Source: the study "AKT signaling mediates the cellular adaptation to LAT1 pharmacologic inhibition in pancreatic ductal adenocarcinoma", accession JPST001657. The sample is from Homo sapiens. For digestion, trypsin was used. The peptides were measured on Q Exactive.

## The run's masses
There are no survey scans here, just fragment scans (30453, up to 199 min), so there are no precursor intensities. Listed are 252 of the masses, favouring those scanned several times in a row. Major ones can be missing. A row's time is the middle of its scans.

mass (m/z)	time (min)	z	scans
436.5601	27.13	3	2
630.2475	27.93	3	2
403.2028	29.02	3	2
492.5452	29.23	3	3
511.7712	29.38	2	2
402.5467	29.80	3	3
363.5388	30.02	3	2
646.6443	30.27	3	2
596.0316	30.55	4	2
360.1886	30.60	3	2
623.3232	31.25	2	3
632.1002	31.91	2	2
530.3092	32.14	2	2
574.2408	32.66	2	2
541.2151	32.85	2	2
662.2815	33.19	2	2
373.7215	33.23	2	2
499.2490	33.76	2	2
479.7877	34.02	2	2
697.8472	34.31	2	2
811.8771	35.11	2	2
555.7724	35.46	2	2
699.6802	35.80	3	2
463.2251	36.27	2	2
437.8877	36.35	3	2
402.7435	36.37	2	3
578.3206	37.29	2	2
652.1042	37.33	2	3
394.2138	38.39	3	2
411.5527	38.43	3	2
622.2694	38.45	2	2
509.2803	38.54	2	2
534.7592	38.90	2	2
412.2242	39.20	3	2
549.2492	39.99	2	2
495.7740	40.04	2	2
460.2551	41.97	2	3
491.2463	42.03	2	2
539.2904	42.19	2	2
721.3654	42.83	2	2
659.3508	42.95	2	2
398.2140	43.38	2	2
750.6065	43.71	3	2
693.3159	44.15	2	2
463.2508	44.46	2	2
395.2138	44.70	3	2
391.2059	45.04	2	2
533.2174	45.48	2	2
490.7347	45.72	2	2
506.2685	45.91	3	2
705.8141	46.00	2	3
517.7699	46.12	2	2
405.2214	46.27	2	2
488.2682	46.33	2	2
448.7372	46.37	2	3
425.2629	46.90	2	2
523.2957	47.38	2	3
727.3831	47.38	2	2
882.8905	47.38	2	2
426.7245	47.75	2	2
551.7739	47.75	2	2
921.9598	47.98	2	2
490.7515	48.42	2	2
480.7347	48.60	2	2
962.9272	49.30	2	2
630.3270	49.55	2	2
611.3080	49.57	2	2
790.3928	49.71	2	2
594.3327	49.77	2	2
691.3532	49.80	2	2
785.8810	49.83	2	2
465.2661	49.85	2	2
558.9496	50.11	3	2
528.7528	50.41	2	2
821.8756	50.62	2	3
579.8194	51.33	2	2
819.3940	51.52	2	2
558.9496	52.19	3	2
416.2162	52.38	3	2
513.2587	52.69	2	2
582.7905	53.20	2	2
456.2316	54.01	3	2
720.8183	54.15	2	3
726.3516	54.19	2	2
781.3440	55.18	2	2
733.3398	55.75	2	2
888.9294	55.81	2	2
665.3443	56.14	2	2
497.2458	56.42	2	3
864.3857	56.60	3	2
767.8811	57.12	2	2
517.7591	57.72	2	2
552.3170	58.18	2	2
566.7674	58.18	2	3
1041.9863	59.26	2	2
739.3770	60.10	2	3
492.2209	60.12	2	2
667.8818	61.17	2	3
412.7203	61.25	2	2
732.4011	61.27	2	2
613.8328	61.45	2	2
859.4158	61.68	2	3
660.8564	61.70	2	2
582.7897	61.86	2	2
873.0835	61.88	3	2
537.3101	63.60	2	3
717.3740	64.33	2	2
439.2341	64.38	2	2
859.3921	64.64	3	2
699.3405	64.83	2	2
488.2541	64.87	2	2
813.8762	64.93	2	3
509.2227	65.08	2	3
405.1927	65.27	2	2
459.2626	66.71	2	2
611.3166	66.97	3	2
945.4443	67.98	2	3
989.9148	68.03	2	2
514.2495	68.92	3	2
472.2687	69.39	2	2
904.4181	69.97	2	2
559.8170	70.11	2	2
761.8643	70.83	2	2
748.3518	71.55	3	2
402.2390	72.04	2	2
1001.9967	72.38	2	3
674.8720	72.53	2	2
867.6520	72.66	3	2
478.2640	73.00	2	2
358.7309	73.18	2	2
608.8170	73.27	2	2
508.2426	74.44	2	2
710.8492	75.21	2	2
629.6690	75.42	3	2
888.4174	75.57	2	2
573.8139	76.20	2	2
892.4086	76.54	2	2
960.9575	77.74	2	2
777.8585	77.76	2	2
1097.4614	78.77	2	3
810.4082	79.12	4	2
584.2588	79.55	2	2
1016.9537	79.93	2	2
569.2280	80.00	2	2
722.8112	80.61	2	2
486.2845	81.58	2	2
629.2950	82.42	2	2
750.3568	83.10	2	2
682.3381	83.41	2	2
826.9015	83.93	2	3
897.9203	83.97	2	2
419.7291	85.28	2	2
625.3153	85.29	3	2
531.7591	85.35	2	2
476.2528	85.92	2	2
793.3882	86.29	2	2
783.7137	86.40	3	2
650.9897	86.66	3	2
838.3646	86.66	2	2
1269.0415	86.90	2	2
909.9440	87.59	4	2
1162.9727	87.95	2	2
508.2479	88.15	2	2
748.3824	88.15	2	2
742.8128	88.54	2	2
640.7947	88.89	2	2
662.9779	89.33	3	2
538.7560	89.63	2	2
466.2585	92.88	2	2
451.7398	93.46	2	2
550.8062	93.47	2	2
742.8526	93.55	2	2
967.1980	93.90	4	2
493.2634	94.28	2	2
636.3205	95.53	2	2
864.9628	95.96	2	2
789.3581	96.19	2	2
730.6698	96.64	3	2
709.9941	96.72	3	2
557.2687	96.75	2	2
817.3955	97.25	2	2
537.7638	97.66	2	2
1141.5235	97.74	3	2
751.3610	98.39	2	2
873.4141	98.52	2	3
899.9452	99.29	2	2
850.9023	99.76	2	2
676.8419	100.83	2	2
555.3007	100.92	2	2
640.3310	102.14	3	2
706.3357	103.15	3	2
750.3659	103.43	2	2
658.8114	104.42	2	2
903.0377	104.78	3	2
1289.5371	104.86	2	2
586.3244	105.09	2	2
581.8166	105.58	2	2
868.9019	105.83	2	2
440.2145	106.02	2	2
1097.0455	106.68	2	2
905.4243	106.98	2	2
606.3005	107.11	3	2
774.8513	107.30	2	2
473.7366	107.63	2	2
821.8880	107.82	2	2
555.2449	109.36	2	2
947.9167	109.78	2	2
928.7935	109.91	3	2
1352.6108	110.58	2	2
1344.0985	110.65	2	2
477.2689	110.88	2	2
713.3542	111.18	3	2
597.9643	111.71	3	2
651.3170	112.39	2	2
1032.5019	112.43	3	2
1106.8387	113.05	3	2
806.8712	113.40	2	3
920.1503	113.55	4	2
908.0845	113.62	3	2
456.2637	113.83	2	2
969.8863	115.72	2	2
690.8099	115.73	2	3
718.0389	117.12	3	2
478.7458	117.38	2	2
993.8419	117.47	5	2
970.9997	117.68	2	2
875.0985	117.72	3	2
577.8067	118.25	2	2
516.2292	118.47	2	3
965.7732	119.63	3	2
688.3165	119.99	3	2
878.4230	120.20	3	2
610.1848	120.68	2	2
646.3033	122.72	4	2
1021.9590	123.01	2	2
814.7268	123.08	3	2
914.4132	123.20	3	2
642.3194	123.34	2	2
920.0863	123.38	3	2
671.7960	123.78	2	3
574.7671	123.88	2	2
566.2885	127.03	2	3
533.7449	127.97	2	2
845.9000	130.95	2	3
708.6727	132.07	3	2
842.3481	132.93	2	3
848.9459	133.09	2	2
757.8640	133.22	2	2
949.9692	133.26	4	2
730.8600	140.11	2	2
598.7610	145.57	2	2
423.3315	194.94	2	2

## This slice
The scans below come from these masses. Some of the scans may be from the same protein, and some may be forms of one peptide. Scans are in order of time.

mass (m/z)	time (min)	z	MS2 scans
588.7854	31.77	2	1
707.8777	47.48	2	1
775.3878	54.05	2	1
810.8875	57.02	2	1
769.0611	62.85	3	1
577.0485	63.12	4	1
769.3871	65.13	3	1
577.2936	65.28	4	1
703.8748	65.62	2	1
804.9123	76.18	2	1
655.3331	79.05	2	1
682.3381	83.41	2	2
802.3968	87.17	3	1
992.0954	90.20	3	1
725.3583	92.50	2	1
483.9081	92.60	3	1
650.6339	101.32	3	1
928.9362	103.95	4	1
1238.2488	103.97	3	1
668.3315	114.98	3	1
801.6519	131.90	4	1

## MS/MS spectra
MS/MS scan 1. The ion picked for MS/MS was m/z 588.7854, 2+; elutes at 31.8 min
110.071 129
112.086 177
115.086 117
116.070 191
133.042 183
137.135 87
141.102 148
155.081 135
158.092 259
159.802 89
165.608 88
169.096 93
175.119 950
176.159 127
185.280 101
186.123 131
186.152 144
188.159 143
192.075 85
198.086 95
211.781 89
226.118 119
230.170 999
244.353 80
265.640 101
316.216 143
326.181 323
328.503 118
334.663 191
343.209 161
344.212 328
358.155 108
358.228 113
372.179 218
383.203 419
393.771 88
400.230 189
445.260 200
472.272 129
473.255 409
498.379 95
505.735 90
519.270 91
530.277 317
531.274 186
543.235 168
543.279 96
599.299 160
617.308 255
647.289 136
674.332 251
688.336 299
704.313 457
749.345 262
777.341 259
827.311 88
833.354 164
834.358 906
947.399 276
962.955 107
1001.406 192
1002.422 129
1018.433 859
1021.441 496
Peak identities:
y1+: 175.119
y3+: 343.209
y4+: 400.230
y6+: 647.289
y7+: 704.313
y8+: 833.354
b1+: 344.212
b2+: 473.255
b3+: 530.277
b4+: 617.308
b5+: 777.341
b6+: 834.358
y1-NH3+: 158.092
y3-NH3+: 326.181
y4-NH3+: 383.203
y5-NH3+: 543.235
b4-H2O+: 599.299
a1+: 316.216
a2+: 445.260
a5+: 749.345
int(PA-CO): 141.102
int(GP): 155.081
int(PA): 169.096
int(GPA): 226.118
Imm-R-NH3: 112.086
Imm-C(cam): 133.042
whole tag: 230.170
Best match: (tmt)-NEGSC(cam)GPAR - 99%
Protein: StAR-related lipid transfer protein 7, mitochondrial (STARD7, Q9NQZ5)

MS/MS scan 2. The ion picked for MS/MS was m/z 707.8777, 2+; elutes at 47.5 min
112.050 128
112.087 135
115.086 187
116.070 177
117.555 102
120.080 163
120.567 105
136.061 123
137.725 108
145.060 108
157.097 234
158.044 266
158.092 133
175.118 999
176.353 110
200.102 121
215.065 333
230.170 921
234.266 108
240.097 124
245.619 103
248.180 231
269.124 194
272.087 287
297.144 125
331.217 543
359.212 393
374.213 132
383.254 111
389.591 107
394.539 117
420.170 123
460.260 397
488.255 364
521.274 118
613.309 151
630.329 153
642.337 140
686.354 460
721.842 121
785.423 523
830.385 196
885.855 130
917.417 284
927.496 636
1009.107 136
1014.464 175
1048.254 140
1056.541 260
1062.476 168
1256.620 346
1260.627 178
Peak identities:
y1+: 175.118
y3+: 374.213
y5+: 630.329
y8+: 927.496
y9+: 1056.541
b1+: 359.212
b2+: 488.255
b4+: 686.354
b5+: 785.423
y1-NH3+: 158.092
y5-NH3+: 613.309
a1+: 331.217
a2+: 460.260
int(QA): 200.102
Imm-R-NH3: 112.087
whole tag: 230.170
Best match: (tmt)-EEPTVQQAQR - 99%
Protein: Lethal(3)malignant brain tumor-like protein 3 (L3MBTL3, Q96JM7)

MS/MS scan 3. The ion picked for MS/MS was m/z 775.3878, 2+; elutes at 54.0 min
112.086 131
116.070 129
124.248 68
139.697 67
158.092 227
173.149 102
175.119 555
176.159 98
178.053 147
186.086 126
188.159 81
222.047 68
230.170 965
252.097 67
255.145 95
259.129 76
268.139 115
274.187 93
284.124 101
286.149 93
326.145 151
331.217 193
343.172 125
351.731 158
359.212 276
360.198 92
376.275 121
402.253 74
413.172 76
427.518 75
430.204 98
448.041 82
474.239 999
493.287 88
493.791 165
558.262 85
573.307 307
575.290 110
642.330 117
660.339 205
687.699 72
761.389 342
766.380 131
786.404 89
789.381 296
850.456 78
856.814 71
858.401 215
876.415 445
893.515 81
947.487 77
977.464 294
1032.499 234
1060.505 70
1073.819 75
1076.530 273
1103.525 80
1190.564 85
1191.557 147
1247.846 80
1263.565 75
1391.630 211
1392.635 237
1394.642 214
Peak identities:
y1+: 175.119
y3+: 360.198
y6+: 575.290
y8+: 761.389
y10+: 977.464
y11+: 1076.530
y12+: 1191.557
b1+: 359.212
b2+: 474.239
b3+: 573.307
b4+: 660.339
b5+: 789.381
b6+: 876.415
b8+: 1032.499
b10+: 1190.564
y1-NH3+: 158.092
y2-NH3+: 286.149
y3-NH3+: 343.172
y4-NH3+: 430.204
y6-NH3+: 558.262
b4-H2O+: 642.330
b6-H2O+: 858.401
a1+: 331.217
p-H2O++: 766.380
int(GQ): 186.086
Imm-R-NH3: 112.086
whole tag: 230.170
Best match: (tmt)-EDVSESVGASGQR - 99%
Protein: E3 ubiquitin-protein ligase TRIM33 (TRIM33, Q9UPN9)

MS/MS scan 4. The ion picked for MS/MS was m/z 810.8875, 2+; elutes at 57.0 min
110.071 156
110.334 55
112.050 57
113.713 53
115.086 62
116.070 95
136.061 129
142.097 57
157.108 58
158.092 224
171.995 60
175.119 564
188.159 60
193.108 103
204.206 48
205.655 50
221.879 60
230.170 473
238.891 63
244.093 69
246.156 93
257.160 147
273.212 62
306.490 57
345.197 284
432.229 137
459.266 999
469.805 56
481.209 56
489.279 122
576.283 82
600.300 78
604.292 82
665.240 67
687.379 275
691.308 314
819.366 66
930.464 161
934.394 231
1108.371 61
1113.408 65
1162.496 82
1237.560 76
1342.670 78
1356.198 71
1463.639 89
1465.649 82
Peak identities:
y1+: 175.119
y5+: 459.266
y7+: 687.379
y9+: 930.464
b1+: 345.197
b2+: 432.229
b4+: 576.283
b5+: 691.308
b6+: 819.366
b7+: 934.394
b9+: 1162.496
y1-H2O+: 157.108
y1-NH3+: 158.092
y2-NH3+: 257.160
int(DQ): 244.093
whole tag: 230.170
Best match: (tmt)-DSGSDQDLDGAGVR - 99%
Protein: Zinc finger CCCH domain-containing protein 18 (ZC3H18, Q86VM9)

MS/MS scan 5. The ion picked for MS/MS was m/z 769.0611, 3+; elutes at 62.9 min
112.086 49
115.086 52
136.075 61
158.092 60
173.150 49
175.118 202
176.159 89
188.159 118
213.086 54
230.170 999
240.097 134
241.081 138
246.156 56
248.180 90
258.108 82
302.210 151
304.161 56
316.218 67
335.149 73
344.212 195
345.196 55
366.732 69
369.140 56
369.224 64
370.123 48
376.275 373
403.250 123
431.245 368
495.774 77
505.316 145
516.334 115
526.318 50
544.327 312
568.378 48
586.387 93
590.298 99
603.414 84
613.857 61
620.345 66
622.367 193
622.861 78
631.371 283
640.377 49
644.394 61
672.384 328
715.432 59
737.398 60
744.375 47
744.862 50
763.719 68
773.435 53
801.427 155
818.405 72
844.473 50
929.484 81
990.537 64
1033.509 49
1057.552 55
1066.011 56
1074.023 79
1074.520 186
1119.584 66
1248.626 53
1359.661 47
Peak identities:
y1+: 376.275
y3+: 603.414
y3++: 302.210
y4++: 366.732
y6+: 990.537
y6++: 495.774
y7+: 1119.584
y8+: 1248.626
b1+: 344.212
b2+: 431.245
b3+: 544.327
b4+: 672.384
b5+: 801.427
b6+: 929.484
b7+: 1057.552
y3-NH3+: 586.387
y4-NH3+: 715.432
y5-NH3+: 844.473
y9-NH3+: 1359.661
b3-H2O+: 526.318
a1+: 316.218
a2+: 403.250
a3+: 516.334
a4+: 644.394
a5+: 773.435
int(QE-H2O): 240.097
int(QE): 258.108
Imm-R-NH3: 112.086
whole tag: 230.170
Best match: (tmt)-NSLQEQQEEEEEARK(tmt) - 99%
Protein: Myosin-10 (MYH10, P35580)

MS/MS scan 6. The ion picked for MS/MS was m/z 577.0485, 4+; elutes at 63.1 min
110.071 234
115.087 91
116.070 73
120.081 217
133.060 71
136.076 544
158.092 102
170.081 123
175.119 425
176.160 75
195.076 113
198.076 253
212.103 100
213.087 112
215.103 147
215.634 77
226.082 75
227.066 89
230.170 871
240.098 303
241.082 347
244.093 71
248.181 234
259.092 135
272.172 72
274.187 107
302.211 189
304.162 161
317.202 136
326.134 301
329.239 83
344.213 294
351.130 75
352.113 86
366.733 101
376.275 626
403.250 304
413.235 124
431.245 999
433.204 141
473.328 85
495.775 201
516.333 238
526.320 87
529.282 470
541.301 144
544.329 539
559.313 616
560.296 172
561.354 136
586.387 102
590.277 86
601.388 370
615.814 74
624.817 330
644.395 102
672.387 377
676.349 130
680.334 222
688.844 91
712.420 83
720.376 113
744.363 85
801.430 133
The same neutral mass as scan 5, at another charge and at about the same time. Recurring here: scan 5's b2+, b3+, b4+, b5+, y1+, y3++, y4++ and y6++.
Peak identities:
y1+: 376.275
y3++: 302.211
y4++: 366.733
y6++: 495.775
y7++: 560.296
y8++: 624.817
y9++: 688.844
b1+: 344.213
b2+: 431.245
b3+: 544.329
b4+: 672.387
b5+: 801.430
y3-NH3+: 586.387
y8-H2O++: 615.814
y9-NH3++: 680.334
y10-NH3++: 744.363
b2-H2O+: 413.235
b3-H2O+: 526.320
a2+: 403.250
a3+: 516.333
a4+: 644.395
whole tag: 230.170
Best match: (tmt)-NSLQEQQEEEEEARK(tmt) - 99%
Protein: Myosin-10 (MYH10, P35580)

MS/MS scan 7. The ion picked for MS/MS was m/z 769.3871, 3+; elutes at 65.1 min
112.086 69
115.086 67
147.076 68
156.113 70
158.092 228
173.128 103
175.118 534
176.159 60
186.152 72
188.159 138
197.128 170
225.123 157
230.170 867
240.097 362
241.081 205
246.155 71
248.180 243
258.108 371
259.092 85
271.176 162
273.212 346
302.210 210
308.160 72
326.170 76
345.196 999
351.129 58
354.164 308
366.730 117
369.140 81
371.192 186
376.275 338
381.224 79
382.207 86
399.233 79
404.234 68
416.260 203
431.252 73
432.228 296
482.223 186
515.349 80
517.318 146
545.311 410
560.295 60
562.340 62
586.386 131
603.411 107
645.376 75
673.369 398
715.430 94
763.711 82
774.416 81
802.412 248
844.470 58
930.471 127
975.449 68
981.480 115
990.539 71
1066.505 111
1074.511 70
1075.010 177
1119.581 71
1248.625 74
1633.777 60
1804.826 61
Compared with scan 6, this peptide measures about 0.97 Da heavier. Recurring here: that scan's y1+, y3++, y4++ and y7++. Moved by the same mass: scan 6's b1+ to 345.196, b2+ to 432.228, b3+ to 545.311, b4+ to 673.369, b5+ to 802.412.
Peak identities:
y1+: 376.275
y3+: 603.411
y3++: 302.210
y4++: 366.730
y5++: 431.252
y6+: 990.539
y7+: 1119.581
y7++: 560.295
y8+: 1248.625
y11+: 1633.777
y14++: 981.480
b1+: 345.196
b2+: 432.228
b3+: 545.311
b4+: 673.369
b5+: 802.412
b6+: 930.471
y2-NH3+: 515.349
y3-NH3+: 586.386
y4-NH3+: 715.430
y5-NH3+: 844.470
a2+: 404.234
a3+: 517.318
a4+: 645.376
a5+: 774.416
p-NH3+++: 763.711
int(QE-H2O): 240.097
int(EE-H2O): 241.081
int(QE): 258.108
int(EE): 259.092
int(LQE): 371.192
Imm-R-NH3: 112.086
whole tag: 230.170
Best match: (tmt)-N(deam)SLQEQQEEEEEARK(tmt) - 99%
Protein: Myosin-10 (MYH10, P35580)

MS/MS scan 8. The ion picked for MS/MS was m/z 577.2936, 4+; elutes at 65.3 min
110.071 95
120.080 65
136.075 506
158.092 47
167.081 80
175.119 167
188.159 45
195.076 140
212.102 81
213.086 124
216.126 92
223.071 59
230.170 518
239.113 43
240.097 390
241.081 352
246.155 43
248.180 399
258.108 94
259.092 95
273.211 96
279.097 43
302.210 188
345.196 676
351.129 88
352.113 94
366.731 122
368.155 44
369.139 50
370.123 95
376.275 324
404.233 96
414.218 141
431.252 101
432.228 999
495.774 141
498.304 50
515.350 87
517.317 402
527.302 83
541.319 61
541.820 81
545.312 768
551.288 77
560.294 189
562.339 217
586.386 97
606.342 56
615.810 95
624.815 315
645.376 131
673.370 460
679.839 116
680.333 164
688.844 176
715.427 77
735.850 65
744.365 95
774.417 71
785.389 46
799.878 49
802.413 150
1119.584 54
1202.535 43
Same neutral mass as scan 7, at another charge and at about the same time. Shared peaks include scan 7's b4+, b5+, y1+, y3++, y4++, y5++, y7+ and y7++.
Peak identities:
y1+: 376.275
y3++: 302.210
y4++: 366.731
y5++: 431.252
y6++: 495.774
y7+: 1119.584
y7++: 560.294
y8++: 624.815
y9++: 688.844
b1+: 345.196
b2+: 432.228
b3+: 545.312
b4+: 673.370
b5+: 802.413
y2-NH3+: 515.350
y3-NH3+: 586.386
y4-NH3+: 715.427
y7-H2O++: 551.288
y8-H2O++: 615.810
y9-H2O++: 679.839
y9-NH3++: 680.333
y10-NH3++: 744.365
b2-H2O+: 414.218
b3-H2O+: 527.302
b5-NH3+: 785.389
a2+: 404.233
a3+: 517.317
a4+: 645.376
a5+: 774.417
int(QE-H2O): 240.097
int(EE-H2O): 241.081
int(QE): 258.108
int(EE): 259.092
whole tag: 230.170
Best match: (tmt)-N(deam)SLQEQQEEEEEARK(tmt) - 99%
Protein: Myosin-10 (MYH10, P35580)

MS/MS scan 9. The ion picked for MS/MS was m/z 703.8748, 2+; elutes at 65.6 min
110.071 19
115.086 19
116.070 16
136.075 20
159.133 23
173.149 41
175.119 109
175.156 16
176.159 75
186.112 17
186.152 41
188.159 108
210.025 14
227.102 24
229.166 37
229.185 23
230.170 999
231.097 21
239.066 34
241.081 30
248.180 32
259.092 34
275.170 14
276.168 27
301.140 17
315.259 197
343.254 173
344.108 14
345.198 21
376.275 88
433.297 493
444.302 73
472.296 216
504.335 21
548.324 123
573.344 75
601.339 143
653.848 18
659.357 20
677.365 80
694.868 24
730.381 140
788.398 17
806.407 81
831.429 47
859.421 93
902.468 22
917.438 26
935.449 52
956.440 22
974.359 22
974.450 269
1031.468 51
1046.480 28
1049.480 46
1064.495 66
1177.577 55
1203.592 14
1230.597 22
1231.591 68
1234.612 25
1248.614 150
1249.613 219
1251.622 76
Peak identities:
y1+: 376.275
y2+: 433.297
y3+: 548.324
y4+: 677.365
y5+: 806.407
y6+: 935.449
y7+: 1064.495
b1+: 343.254
b2+: 472.296
b3+: 601.339
b4+: 730.381
b5+: 859.421
b6+: 974.450
b7+: 1031.468
y4-H2O+: 659.357
y5-H2O+: 788.398
y6-H2O+: 917.438
y7-H2O+: 1046.480
b6-H2O+: 956.440
a1+: 315.259
a2+: 444.302
a3+: 573.344
a5+: 831.429
p-H2O++: 694.868
int(EE-CO): 231.097
int(EE-H2O): 241.081
int(EE): 259.092
whole tag: 230.170
Best match: (tmt)-LEEEEDGK(tmt) - 99%
Protein: DNA topoisomerase 1 (TOP1, P11387)

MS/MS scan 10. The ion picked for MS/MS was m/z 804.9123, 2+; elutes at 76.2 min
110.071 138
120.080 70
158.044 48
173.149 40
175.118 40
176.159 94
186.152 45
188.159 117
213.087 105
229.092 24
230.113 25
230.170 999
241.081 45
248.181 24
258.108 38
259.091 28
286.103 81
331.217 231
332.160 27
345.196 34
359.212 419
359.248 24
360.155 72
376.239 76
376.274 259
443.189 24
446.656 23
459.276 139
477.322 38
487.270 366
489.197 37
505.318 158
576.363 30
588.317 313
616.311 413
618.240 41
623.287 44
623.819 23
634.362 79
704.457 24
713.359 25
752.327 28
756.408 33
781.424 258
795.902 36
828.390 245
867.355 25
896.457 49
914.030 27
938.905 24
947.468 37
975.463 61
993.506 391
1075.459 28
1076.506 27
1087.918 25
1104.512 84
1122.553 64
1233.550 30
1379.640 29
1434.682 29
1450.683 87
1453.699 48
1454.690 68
Peak identities:
y1+: 376.274
y2+: 505.318
y3+: 634.362
y4+: 781.424
y5+: 896.457
y6+: 993.506
y7+: 1122.553
b1+: 359.212
b2+: 487.270
b3+: 616.311
b4+: 713.359
b5+: 828.390
b6+: 975.463
b7+: 1104.512
b8+: 1233.550
y1-NH3+: 359.248
a1+: 331.217
a2+: 459.276
a3+: 588.317
a6+: 947.468
a7+: 1076.506
p-H2O++: 795.902
int(PD): 213.087
int(QE-CO): 230.113
int(EE-H2O): 241.081
int(QE): 258.108
int(EE): 259.091
int(PDF): 360.155
int(EPDF): 489.197
int(PDFEE): 618.240
Imm-F: 120.080
whole tag: 230.170
Best match: (tmt)-EQEPDFEEK(tmt) - 99%
Protein: Zinc finger CCCH domain-containing protein 18 (ZC3H18, Q86VM9)

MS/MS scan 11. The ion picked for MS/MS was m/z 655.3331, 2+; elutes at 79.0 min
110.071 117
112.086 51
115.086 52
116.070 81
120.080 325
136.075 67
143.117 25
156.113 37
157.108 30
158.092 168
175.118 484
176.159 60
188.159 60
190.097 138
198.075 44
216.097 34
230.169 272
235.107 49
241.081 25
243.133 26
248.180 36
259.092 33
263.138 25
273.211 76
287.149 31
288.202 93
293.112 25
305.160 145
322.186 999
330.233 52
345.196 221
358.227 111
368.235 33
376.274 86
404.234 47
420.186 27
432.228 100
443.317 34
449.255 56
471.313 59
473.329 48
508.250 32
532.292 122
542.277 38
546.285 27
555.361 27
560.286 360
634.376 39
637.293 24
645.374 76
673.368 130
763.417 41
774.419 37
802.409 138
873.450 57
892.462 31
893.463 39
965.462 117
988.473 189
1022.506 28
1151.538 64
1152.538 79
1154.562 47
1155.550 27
Peak identities:
y1+: 175.118
y2+: 322.186
y4+: 508.250
y5+: 637.293
y8+: 965.462
b1+: 345.196
b2+: 432.228
b3+: 560.286
b4+: 673.368
b5+: 802.409
b6+: 873.450
b7+: 988.473
y1-H2O+: 157.108
y1-NH3+: 158.092
y2-NH3+: 305.160
y3-NH3+: 420.186
b3-H2O+: 542.277
a2+: 404.234
a3+: 532.292
a4+: 645.374
a5+: 774.419
int(SQ): 216.097
int(IE): 243.133
Imm-R-NH3: 112.086
Imm-F: 120.080
whole tag: 230.169
Best match: (tmt)-DSQIEADFR - 99%
Protein: DNA topoisomerase 1 (TOP1, P11387)

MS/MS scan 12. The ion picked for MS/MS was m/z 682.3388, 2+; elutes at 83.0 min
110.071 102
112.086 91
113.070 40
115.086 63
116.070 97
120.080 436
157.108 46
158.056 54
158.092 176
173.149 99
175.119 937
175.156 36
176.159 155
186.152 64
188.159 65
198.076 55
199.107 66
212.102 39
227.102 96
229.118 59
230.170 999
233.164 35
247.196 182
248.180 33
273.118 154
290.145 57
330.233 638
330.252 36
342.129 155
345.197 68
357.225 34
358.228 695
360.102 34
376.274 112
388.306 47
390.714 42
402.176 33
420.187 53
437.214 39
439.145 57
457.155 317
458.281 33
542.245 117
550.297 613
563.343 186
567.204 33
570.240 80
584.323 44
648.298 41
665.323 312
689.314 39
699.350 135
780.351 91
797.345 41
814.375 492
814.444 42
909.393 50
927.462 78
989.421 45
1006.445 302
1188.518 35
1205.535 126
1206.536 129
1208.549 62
Peak identities:
y1+: 175.119
y2+: 290.145
y3+: 437.214
y4+: 550.297
y5+: 665.323
y6+: 780.351
y7+: 909.393
y8+: 1006.445
b1+: 358.228
b3+: 584.323
b4+: 699.350
b5+: 814.375
b6+: 927.462
y1-H2O+: 157.108
y1-NH3+: 158.092
y2-NH3+: 273.118
y3-NH3+: 420.187
y5-NH3+: 648.298
y8-NH3+: 989.421
b5-NH3+: 797.345
a1+: 330.233
int(PE-CO): 199.107
int(PE): 227.102
int(DL): 229.118
int(PED): 342.129
int(EDD): 360.102
int(PEDD): 457.155
int(PEDDL): 570.240
Imm-R-NH3: 112.086
Imm-F: 120.080
whole tag: 230.170
Best match: (tmt)-QPEDDLFDR - 99%
Protein: DNA topoisomerase 1 (TOP1, P11387)

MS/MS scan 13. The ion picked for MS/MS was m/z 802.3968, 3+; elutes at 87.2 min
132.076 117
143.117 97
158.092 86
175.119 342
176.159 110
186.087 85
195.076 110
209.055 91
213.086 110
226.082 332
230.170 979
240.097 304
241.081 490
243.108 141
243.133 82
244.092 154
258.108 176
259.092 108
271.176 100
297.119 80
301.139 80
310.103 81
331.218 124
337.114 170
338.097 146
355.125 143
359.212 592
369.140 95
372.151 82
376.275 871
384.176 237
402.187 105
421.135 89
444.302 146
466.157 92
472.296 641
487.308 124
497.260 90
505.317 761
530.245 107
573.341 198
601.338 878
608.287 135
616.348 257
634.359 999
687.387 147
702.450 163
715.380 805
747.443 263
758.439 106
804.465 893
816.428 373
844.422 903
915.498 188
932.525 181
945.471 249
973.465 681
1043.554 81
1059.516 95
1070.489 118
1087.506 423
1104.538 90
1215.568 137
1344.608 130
Peak identities:
y1+: 376.275
y2+: 505.317
y3+: 634.359
y4+: 747.443
y5+: 804.465
y6+: 932.525
b1+: 359.212
b2+: 472.296
b3+: 601.338
b4+: 715.380
b5+: 844.422
b6+: 973.465
b7+: 1087.506
b8+: 1215.568
b9+: 1344.608
y2-H2O+: 487.308
y3-H2O+: 616.348
y6-NH3+: 915.498
y7-H2O+: 1043.554
b7-NH3+: 1070.489
a1+: 331.218
a2+: 444.302
a3+: 573.341
a4+: 687.387
a5+: 816.428
a6+: 945.471
a7+: 1059.516
int(QG-CO): 158.092
int(QG): 186.087
int(EN-H2O): 226.082
int(QE-H2O): 240.097
int(EE-H2O): 241.081
int(NQ): 243.108
int(LE): 243.133
int(EN): 244.092
int(QE): 258.108
int(EE): 259.092
int(ENQ): 372.151
whole tag: 230.170
Best match: (tmt)-ELENEENQEEQGLEEK(tmt) - 99%
Protein: Protein NOXP20 (FAM114A1, Q8IWE2)

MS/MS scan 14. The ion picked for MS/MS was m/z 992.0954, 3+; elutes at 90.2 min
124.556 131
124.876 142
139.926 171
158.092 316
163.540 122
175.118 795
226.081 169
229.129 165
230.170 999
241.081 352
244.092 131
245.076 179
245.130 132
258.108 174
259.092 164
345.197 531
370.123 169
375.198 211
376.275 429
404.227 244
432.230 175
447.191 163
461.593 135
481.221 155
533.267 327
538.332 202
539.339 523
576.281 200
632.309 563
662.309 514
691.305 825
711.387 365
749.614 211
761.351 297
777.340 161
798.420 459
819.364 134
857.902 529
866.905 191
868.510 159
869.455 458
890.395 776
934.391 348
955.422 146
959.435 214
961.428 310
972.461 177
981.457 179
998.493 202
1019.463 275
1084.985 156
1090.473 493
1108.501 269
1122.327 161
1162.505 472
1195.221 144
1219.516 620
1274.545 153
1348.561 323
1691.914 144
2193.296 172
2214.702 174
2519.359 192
Against scan 4, this peptide measures about 1353.50 Da heavier. Shared peaks include that scan's b1+, b2+, b4+, b5+, b6+, b7+, b9+ and y1+.
Peak identities:
y1+: 175.118
y4+: 404.227
y5+: 533.267
y6+: 662.309
y7+: 777.340
y9+: 1019.463
b1+: 345.197
b2+: 432.230
b4+: 576.281
b5+: 691.305
b6+: 819.364
b7+: 934.391
b9+: 1162.505
b10+: 1219.516
y1-NH3+: 158.092
y2-NH3+: 229.129
y12-H3PO4+: 1274.545
y17-H3PO4++: 857.902
b19-H2O++: 1090.473
p-H3PO4+++: 959.435
int(EE-H2O): 241.081
int(DQ): 244.092
int(ED): 245.076
int(EE): 259.092
whole tag: 230.170
Best match: (tmt)-DSGSDQDLDGAGVRAS(ph)DLEDEESAAR - 99%
Protein: Zinc finger CCCH domain-containing protein 18 (ZC3H18, Q86VM9)

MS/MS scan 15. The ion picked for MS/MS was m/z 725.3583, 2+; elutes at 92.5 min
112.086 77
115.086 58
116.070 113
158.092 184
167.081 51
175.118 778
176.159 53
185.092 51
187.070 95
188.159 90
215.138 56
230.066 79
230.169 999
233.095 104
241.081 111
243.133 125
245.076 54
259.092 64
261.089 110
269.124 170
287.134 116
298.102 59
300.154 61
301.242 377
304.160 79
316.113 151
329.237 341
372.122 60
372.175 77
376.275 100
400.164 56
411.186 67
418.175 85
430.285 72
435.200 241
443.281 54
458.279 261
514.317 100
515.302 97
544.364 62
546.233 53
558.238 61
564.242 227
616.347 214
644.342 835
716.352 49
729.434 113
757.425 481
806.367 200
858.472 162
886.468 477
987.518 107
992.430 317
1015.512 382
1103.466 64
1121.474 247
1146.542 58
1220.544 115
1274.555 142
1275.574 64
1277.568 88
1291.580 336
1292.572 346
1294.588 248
Peak identities:
y1+: 175.118
y2+: 304.160
y3+: 435.200
y4+: 564.242
y6+: 806.367
y8+: 992.430
y9+: 1121.474
b1+: 329.237
b2+: 458.279
b3+: 515.302
b4+: 644.342
b5+: 757.425
b6+: 886.468
b7+: 1015.512
b8+: 1146.542
y1-NH3+: 158.092
y2-NH3+: 287.134
y3-NH3+: 418.175
y4-H2O+: 546.233
y9-H2O+: 1103.466
a1+: 301.242
a2+: 430.285
a4+: 616.347
a5+: 729.434
a6+: 858.472
a7+: 987.518
p-H2O++: 716.352
int(EG): 187.070
int(EL-CO): 215.138
int(EM-CO): 233.095
int(EE-H2O): 241.081
int(EL): 243.133
int(EE): 259.092
int(EM): 261.089
int(EGE-H2O): 298.102
int(GEL): 300.154
int(EGE): 316.113
int(ELE): 372.175
Imm-R-NH3: 112.086
whole tag: 230.169
Best match: (tmt)-VEGELEEMER - 99%
Protein: Myosin-10 (MYH10, P35580)

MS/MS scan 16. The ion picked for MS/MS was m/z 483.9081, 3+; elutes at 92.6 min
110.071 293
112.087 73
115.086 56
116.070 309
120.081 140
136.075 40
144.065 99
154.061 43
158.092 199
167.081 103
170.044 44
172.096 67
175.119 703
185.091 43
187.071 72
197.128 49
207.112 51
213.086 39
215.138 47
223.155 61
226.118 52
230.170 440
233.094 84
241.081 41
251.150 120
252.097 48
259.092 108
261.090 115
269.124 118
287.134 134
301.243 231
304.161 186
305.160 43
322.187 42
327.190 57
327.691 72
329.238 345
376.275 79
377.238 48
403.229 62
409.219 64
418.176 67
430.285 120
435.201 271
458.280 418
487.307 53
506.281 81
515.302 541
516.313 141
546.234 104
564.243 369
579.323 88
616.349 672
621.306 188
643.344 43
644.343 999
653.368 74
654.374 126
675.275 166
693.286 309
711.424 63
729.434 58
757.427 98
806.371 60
The same neutral mass as scan 15, at another charge and at about the same time. Recurring here: that scan's b3+, b4+, b5+, y1+, y2+, y3+, y4+ and y6+.
Peak identities:
y1+: 175.119
y2+: 304.161
y3+: 435.201
y4+: 564.243
y5+: 693.286
y6+: 806.371
b1+: 329.238
b2+: 458.280
b3+: 515.302
b4+: 644.343
b5+: 757.427
y1-NH3+: 158.092
y2-NH3+: 287.134
y3-NH3+: 418.176
y4-H2O+: 546.234
y5-H2O+: 675.275
a1+: 301.243
a2+: 430.285
a3+: 487.307
a4+: 616.349
a5+: 729.434
int(EG): 187.071
int(EM-CO): 233.094
int(EE-H2O): 241.081
int(EE): 259.092
int(EM): 261.090
Imm-R-NH3: 112.087
whole tag: 230.170
Best match: (tmt)-VEGELEEMER - 99%
Protein: Myosin-10 (MYH10, P35580)

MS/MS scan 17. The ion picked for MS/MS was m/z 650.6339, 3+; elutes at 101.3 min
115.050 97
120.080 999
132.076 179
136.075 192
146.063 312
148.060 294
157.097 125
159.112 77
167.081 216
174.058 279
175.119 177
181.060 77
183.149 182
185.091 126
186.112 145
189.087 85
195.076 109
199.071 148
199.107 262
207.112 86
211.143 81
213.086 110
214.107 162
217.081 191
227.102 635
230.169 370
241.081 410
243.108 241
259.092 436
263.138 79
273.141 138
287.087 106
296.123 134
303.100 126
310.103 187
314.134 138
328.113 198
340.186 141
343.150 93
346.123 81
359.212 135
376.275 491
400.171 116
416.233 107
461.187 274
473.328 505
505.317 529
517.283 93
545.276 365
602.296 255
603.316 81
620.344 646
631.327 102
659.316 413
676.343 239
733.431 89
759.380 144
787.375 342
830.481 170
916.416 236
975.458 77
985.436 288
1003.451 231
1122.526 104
Peak identities:
y1+: 148.060
y4+: 461.187
b1+: 359.212
b2+: 416.233
b3+: 545.276
b4+: 602.296
b5+: 659.316
b6+: 787.375
b7+: 916.416
b8+: 1003.451
y2-H2O+: 259.092
y3-H2O+: 346.123
b8-H2O+: 985.436
a3+: 517.283
a5+: 631.327
a6+: 759.380
a8+: 975.458
int(GGQ): 243.108
int(PSE-H2O): 296.123
int(PSE): 314.134
int(PEL): 340.186
Imm-F: 120.080
whole tag: 230.169
Best match: (tmt)-EGEGGQESFPELPSEE - 99%
Protein: Protein Niban 1 (NIBAN1, Q9BZQ8)

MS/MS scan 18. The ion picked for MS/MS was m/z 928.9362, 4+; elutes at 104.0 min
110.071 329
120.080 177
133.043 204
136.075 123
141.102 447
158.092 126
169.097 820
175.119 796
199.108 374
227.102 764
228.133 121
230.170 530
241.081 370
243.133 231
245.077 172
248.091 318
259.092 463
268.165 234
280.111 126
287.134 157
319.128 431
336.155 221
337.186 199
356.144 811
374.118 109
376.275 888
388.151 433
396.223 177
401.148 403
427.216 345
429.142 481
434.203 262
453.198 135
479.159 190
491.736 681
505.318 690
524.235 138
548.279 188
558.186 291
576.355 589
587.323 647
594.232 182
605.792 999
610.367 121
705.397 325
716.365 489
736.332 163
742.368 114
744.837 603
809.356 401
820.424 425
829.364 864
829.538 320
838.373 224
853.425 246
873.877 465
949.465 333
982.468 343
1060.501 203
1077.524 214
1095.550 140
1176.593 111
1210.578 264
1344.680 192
Peak identities:
y1+: 376.275
y2+: 505.318
y3+: 576.355
y4+: 705.397
y5+: 820.424
y6+: 949.465
y7+: 1077.524
y8+: 1176.593
y10+: 1344.680
b3+: 587.323
b4+: 716.365
b5+: 853.425
b5++: 427.216
b6+: 982.468
b6++: 491.736
b7+: 1095.550
b7++: 548.279
b8+: 1210.578
b8++: 605.792
b10++: 744.837
b11++: 809.356
b12++: 873.877
y7-NH3+: 1060.501
int(PA-CO): 141.102
int(PA): 169.097
int(PE-CO): 199.108
int(PE): 227.102
int(VQ): 228.133
int(EE-H2O): 241.081
int(EL): 243.133
int(DE): 245.077
int(EE): 259.092
int(PAV): 268.165
int(PAPA): 337.186
int(PEE): 356.144
int(DEE): 374.118
int(PAVQ): 396.223
int(PEEP): 453.198
int(PEEPA): 524.235
Imm-H: 110.071
Imm-Y: 136.075
whole tag: 230.170
Best match: (tmt)-ELDEHELDYDEEVPEEPAPAVQEDEAEK(tmt) - 99%
Protein: Zinc finger CCCH domain-containing protein 18 (ZC3H18, Q86VM9)

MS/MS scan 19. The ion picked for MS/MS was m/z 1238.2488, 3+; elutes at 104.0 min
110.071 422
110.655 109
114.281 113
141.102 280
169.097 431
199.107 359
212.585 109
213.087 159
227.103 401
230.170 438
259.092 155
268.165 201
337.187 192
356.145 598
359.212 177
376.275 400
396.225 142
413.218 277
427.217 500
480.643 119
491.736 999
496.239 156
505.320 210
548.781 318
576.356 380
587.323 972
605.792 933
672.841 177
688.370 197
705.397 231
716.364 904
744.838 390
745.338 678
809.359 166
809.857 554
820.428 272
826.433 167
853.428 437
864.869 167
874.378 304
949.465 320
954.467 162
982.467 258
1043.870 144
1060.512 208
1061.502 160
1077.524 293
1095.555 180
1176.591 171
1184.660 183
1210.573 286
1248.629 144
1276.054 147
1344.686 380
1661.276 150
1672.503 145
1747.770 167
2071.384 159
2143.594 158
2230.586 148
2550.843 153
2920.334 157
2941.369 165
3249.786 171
The same neutral mass as scan 18, at another charge and at about the same time. Recurring here: that scan's y2+, y3+, y4+, y5+, y6+, y7+, y8+ and y10+.
Peak identities:
y1+: 376.275
y2+: 505.320
y3+: 576.356
y4+: 705.397
y5+: 820.428
y6+: 949.465
y7+: 1077.524
y8+: 1176.591
y10+: 1344.686
y10++: 672.841
b1+: 359.212
b3+: 587.323
b4+: 716.364
b5+: 853.428
b5++: 427.217
b6+: 982.467
b6++: 491.736
b7+: 1095.555
b8+: 1210.573
b8++: 605.792
b10++: 744.838
b11++: 809.359
y4-NH3+: 688.370
y7-NH3+: 1060.512
b12-H2O++: 864.869
a6+: 954.467
int(PA-CO): 141.102
int(PA): 169.097
int(PE-CO): 199.107
int(PE): 227.103
int(EE): 259.092
int(PAV): 268.165
int(PAPA): 337.187
int(PEE): 356.145
int(PAVQ): 396.225
Imm-H: 110.071
whole tag: 230.170
b10++ M+1: 745.338
Best match: (tmt)-ELDEHELDYDEEVPEEPAPAVQEDEAEK(tmt) - 99%
Protein: Zinc finger CCCH domain-containing protein 18 (ZC3H18, Q86VM9)

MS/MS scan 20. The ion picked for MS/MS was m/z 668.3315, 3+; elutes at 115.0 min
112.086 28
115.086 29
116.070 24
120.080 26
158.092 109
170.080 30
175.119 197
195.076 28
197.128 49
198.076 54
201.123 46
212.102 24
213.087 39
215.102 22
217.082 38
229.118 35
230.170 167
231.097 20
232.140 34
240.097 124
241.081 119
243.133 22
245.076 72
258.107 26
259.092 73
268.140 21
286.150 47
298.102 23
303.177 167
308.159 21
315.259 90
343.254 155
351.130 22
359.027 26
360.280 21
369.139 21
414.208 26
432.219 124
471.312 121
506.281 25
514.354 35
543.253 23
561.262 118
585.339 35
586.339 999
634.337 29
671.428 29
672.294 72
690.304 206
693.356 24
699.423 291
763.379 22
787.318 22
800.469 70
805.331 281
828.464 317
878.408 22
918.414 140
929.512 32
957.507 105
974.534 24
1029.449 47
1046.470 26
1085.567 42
Peak identities:
y1+: 175.119
y3+: 303.177
y4+: 432.219
y5+: 561.262
y6+: 690.304
y7+: 805.331
y8+: 918.414
y9+: 1046.470
b1+: 343.254
b2+: 471.312
b3+: 586.339
b4+: 699.423
b5+: 828.464
b6+: 957.507
b7+: 1085.567
y1-NH3+: 158.092
y3-NH3+: 286.150
y4-H2O+: 414.208
y5-H2O+: 543.253
y6-H2O+: 672.294
y7-H2O+: 787.318
y9-NH3+: 1029.449
a1+: 315.259
a4+: 671.428
a5+: 800.469
a6+: 929.512
int(DL-CO): 201.123
int(DE-CO): 217.082
int(DL): 229.118
int(EE-CO): 231.097
int(EQ-H2O): 240.097
int(EE-H2O): 241.081
int(LE): 243.133
int(DE): 245.076
int(EQ): 258.107
int(EE): 259.092
Imm-R-NH3: 112.086
whole tag: 230.170
Best match: (tmt)-IQDLEEQLDEEEGAR - 99%
Protein: Myosin-10 (MYH10, P35580)

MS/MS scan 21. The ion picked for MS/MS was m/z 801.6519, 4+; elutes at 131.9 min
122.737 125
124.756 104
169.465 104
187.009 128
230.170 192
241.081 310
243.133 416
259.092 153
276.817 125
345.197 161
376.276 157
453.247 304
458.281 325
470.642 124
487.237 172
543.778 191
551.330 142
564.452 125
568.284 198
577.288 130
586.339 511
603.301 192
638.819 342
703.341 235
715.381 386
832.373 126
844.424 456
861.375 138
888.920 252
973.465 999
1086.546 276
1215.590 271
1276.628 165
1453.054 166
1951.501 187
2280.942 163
Peak identities:
y1+: 376.276
y5++: 453.247
y9++: 603.301
y10+: 1276.628
y10++: 638.819
y11++: 703.341
y14++: 888.920
b1+: 345.197
b2+: 458.281
b3+: 586.339
b4+: 715.381
b5+: 844.424
b6+: 973.465
b7+: 1086.546
b8+: 1215.590
int(EE-H2O): 241.081
int(EL): 243.133
int(EE): 259.092
whole tag: 230.170
Best match: (tmt)-DIQEEELEVLLEEEAAGGDEDREK(tmt) - 99%
Protein: Unconventional myosin-IXb (MYO9B, Q13459)

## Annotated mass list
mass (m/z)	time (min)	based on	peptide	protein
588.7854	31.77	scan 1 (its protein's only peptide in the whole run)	(tmt)-NEGSC(cam)GPAR	STARD7 (rests on one peptide)
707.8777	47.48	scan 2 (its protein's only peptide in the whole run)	(tmt)-EEPTVQQAQR	L3MBTL3 (rests on one peptide)
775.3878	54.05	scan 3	(tmt)-EDVSESVGASGQR	TRIM33
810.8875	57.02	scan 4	(tmt)-DSGSDQDLDGAGVR	ZC3H18
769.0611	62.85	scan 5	(tmt)-NSLQEQQEEEEEARK(tmt)	MYH10
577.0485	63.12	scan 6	(tmt)-NSLQEQQEEEEEARK(tmt)	MYH10
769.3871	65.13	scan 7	(tmt)-N(deam)SLQEQQEEEEEARK(tmt)	MYH10
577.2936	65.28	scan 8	(tmt)-N(deam)SLQEQQEEEEEARK(tmt)	MYH10
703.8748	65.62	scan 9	(tmt)-LEEEEDGK(tmt)	TOP1
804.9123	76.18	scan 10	(tmt)-EQEPDFEEK(tmt)	ZC3H18
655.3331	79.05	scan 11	(tmt)-DSQIEADFR	TOP1
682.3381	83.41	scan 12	(tmt)-QPEDDLFDR	TOP1
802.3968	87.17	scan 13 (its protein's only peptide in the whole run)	(tmt)-ELENEENQEEQGLEEK(tmt)	FAM114A1 (rests on one peptide)
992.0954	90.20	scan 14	(tmt)-DSGSDQDLDGAGVRAS(ph)DLEDEESAAR	ZC3H18
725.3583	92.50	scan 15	(tmt)-VEGELEEMER	MYH10
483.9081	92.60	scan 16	(tmt)-VEGELEEMER	MYH10
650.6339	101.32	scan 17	(tmt)-EGEGGQESFPELPSEE	NIBAN1
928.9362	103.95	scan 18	(tmt)-ELDEHELDYDEEVPEEPAPAVQEDEAEK(tmt)	ZC3H18
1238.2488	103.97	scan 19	(tmt)-ELDEHELDYDEEVPEEPAPAVQEDEAEK(tmt)	ZC3H18
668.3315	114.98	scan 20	(tmt)-IQDLEEQLDEEEGAR	MYH10
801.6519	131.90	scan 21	(tmt)-DIQEEELEVLLEEEAAGGDEDREK(tmt)	MYO9B

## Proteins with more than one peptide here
- Scans 4, 10, 14, 18 and 19: 4 peptides of Zinc finger CCCH domain-containing protein 18 (ZC3H18, Q86VM9). These scans cover residues 31-56, 122-149 and 320-328 of its 953 residues.
- Scans 5, 6, 7, 8, 15, 16 and 20: 3 peptides of Myosin-10 (MYH10, P35580). These scans cover residues 871-880, 952-966 and 1346-1360 of its 1976 residues.
- Scans 9, 11 and 12: 3 peptides of DNA topoisomerase 1 (TOP1, P11387). These scans cover residues 9-17, 165-172 and 559-567 of its 765 residues.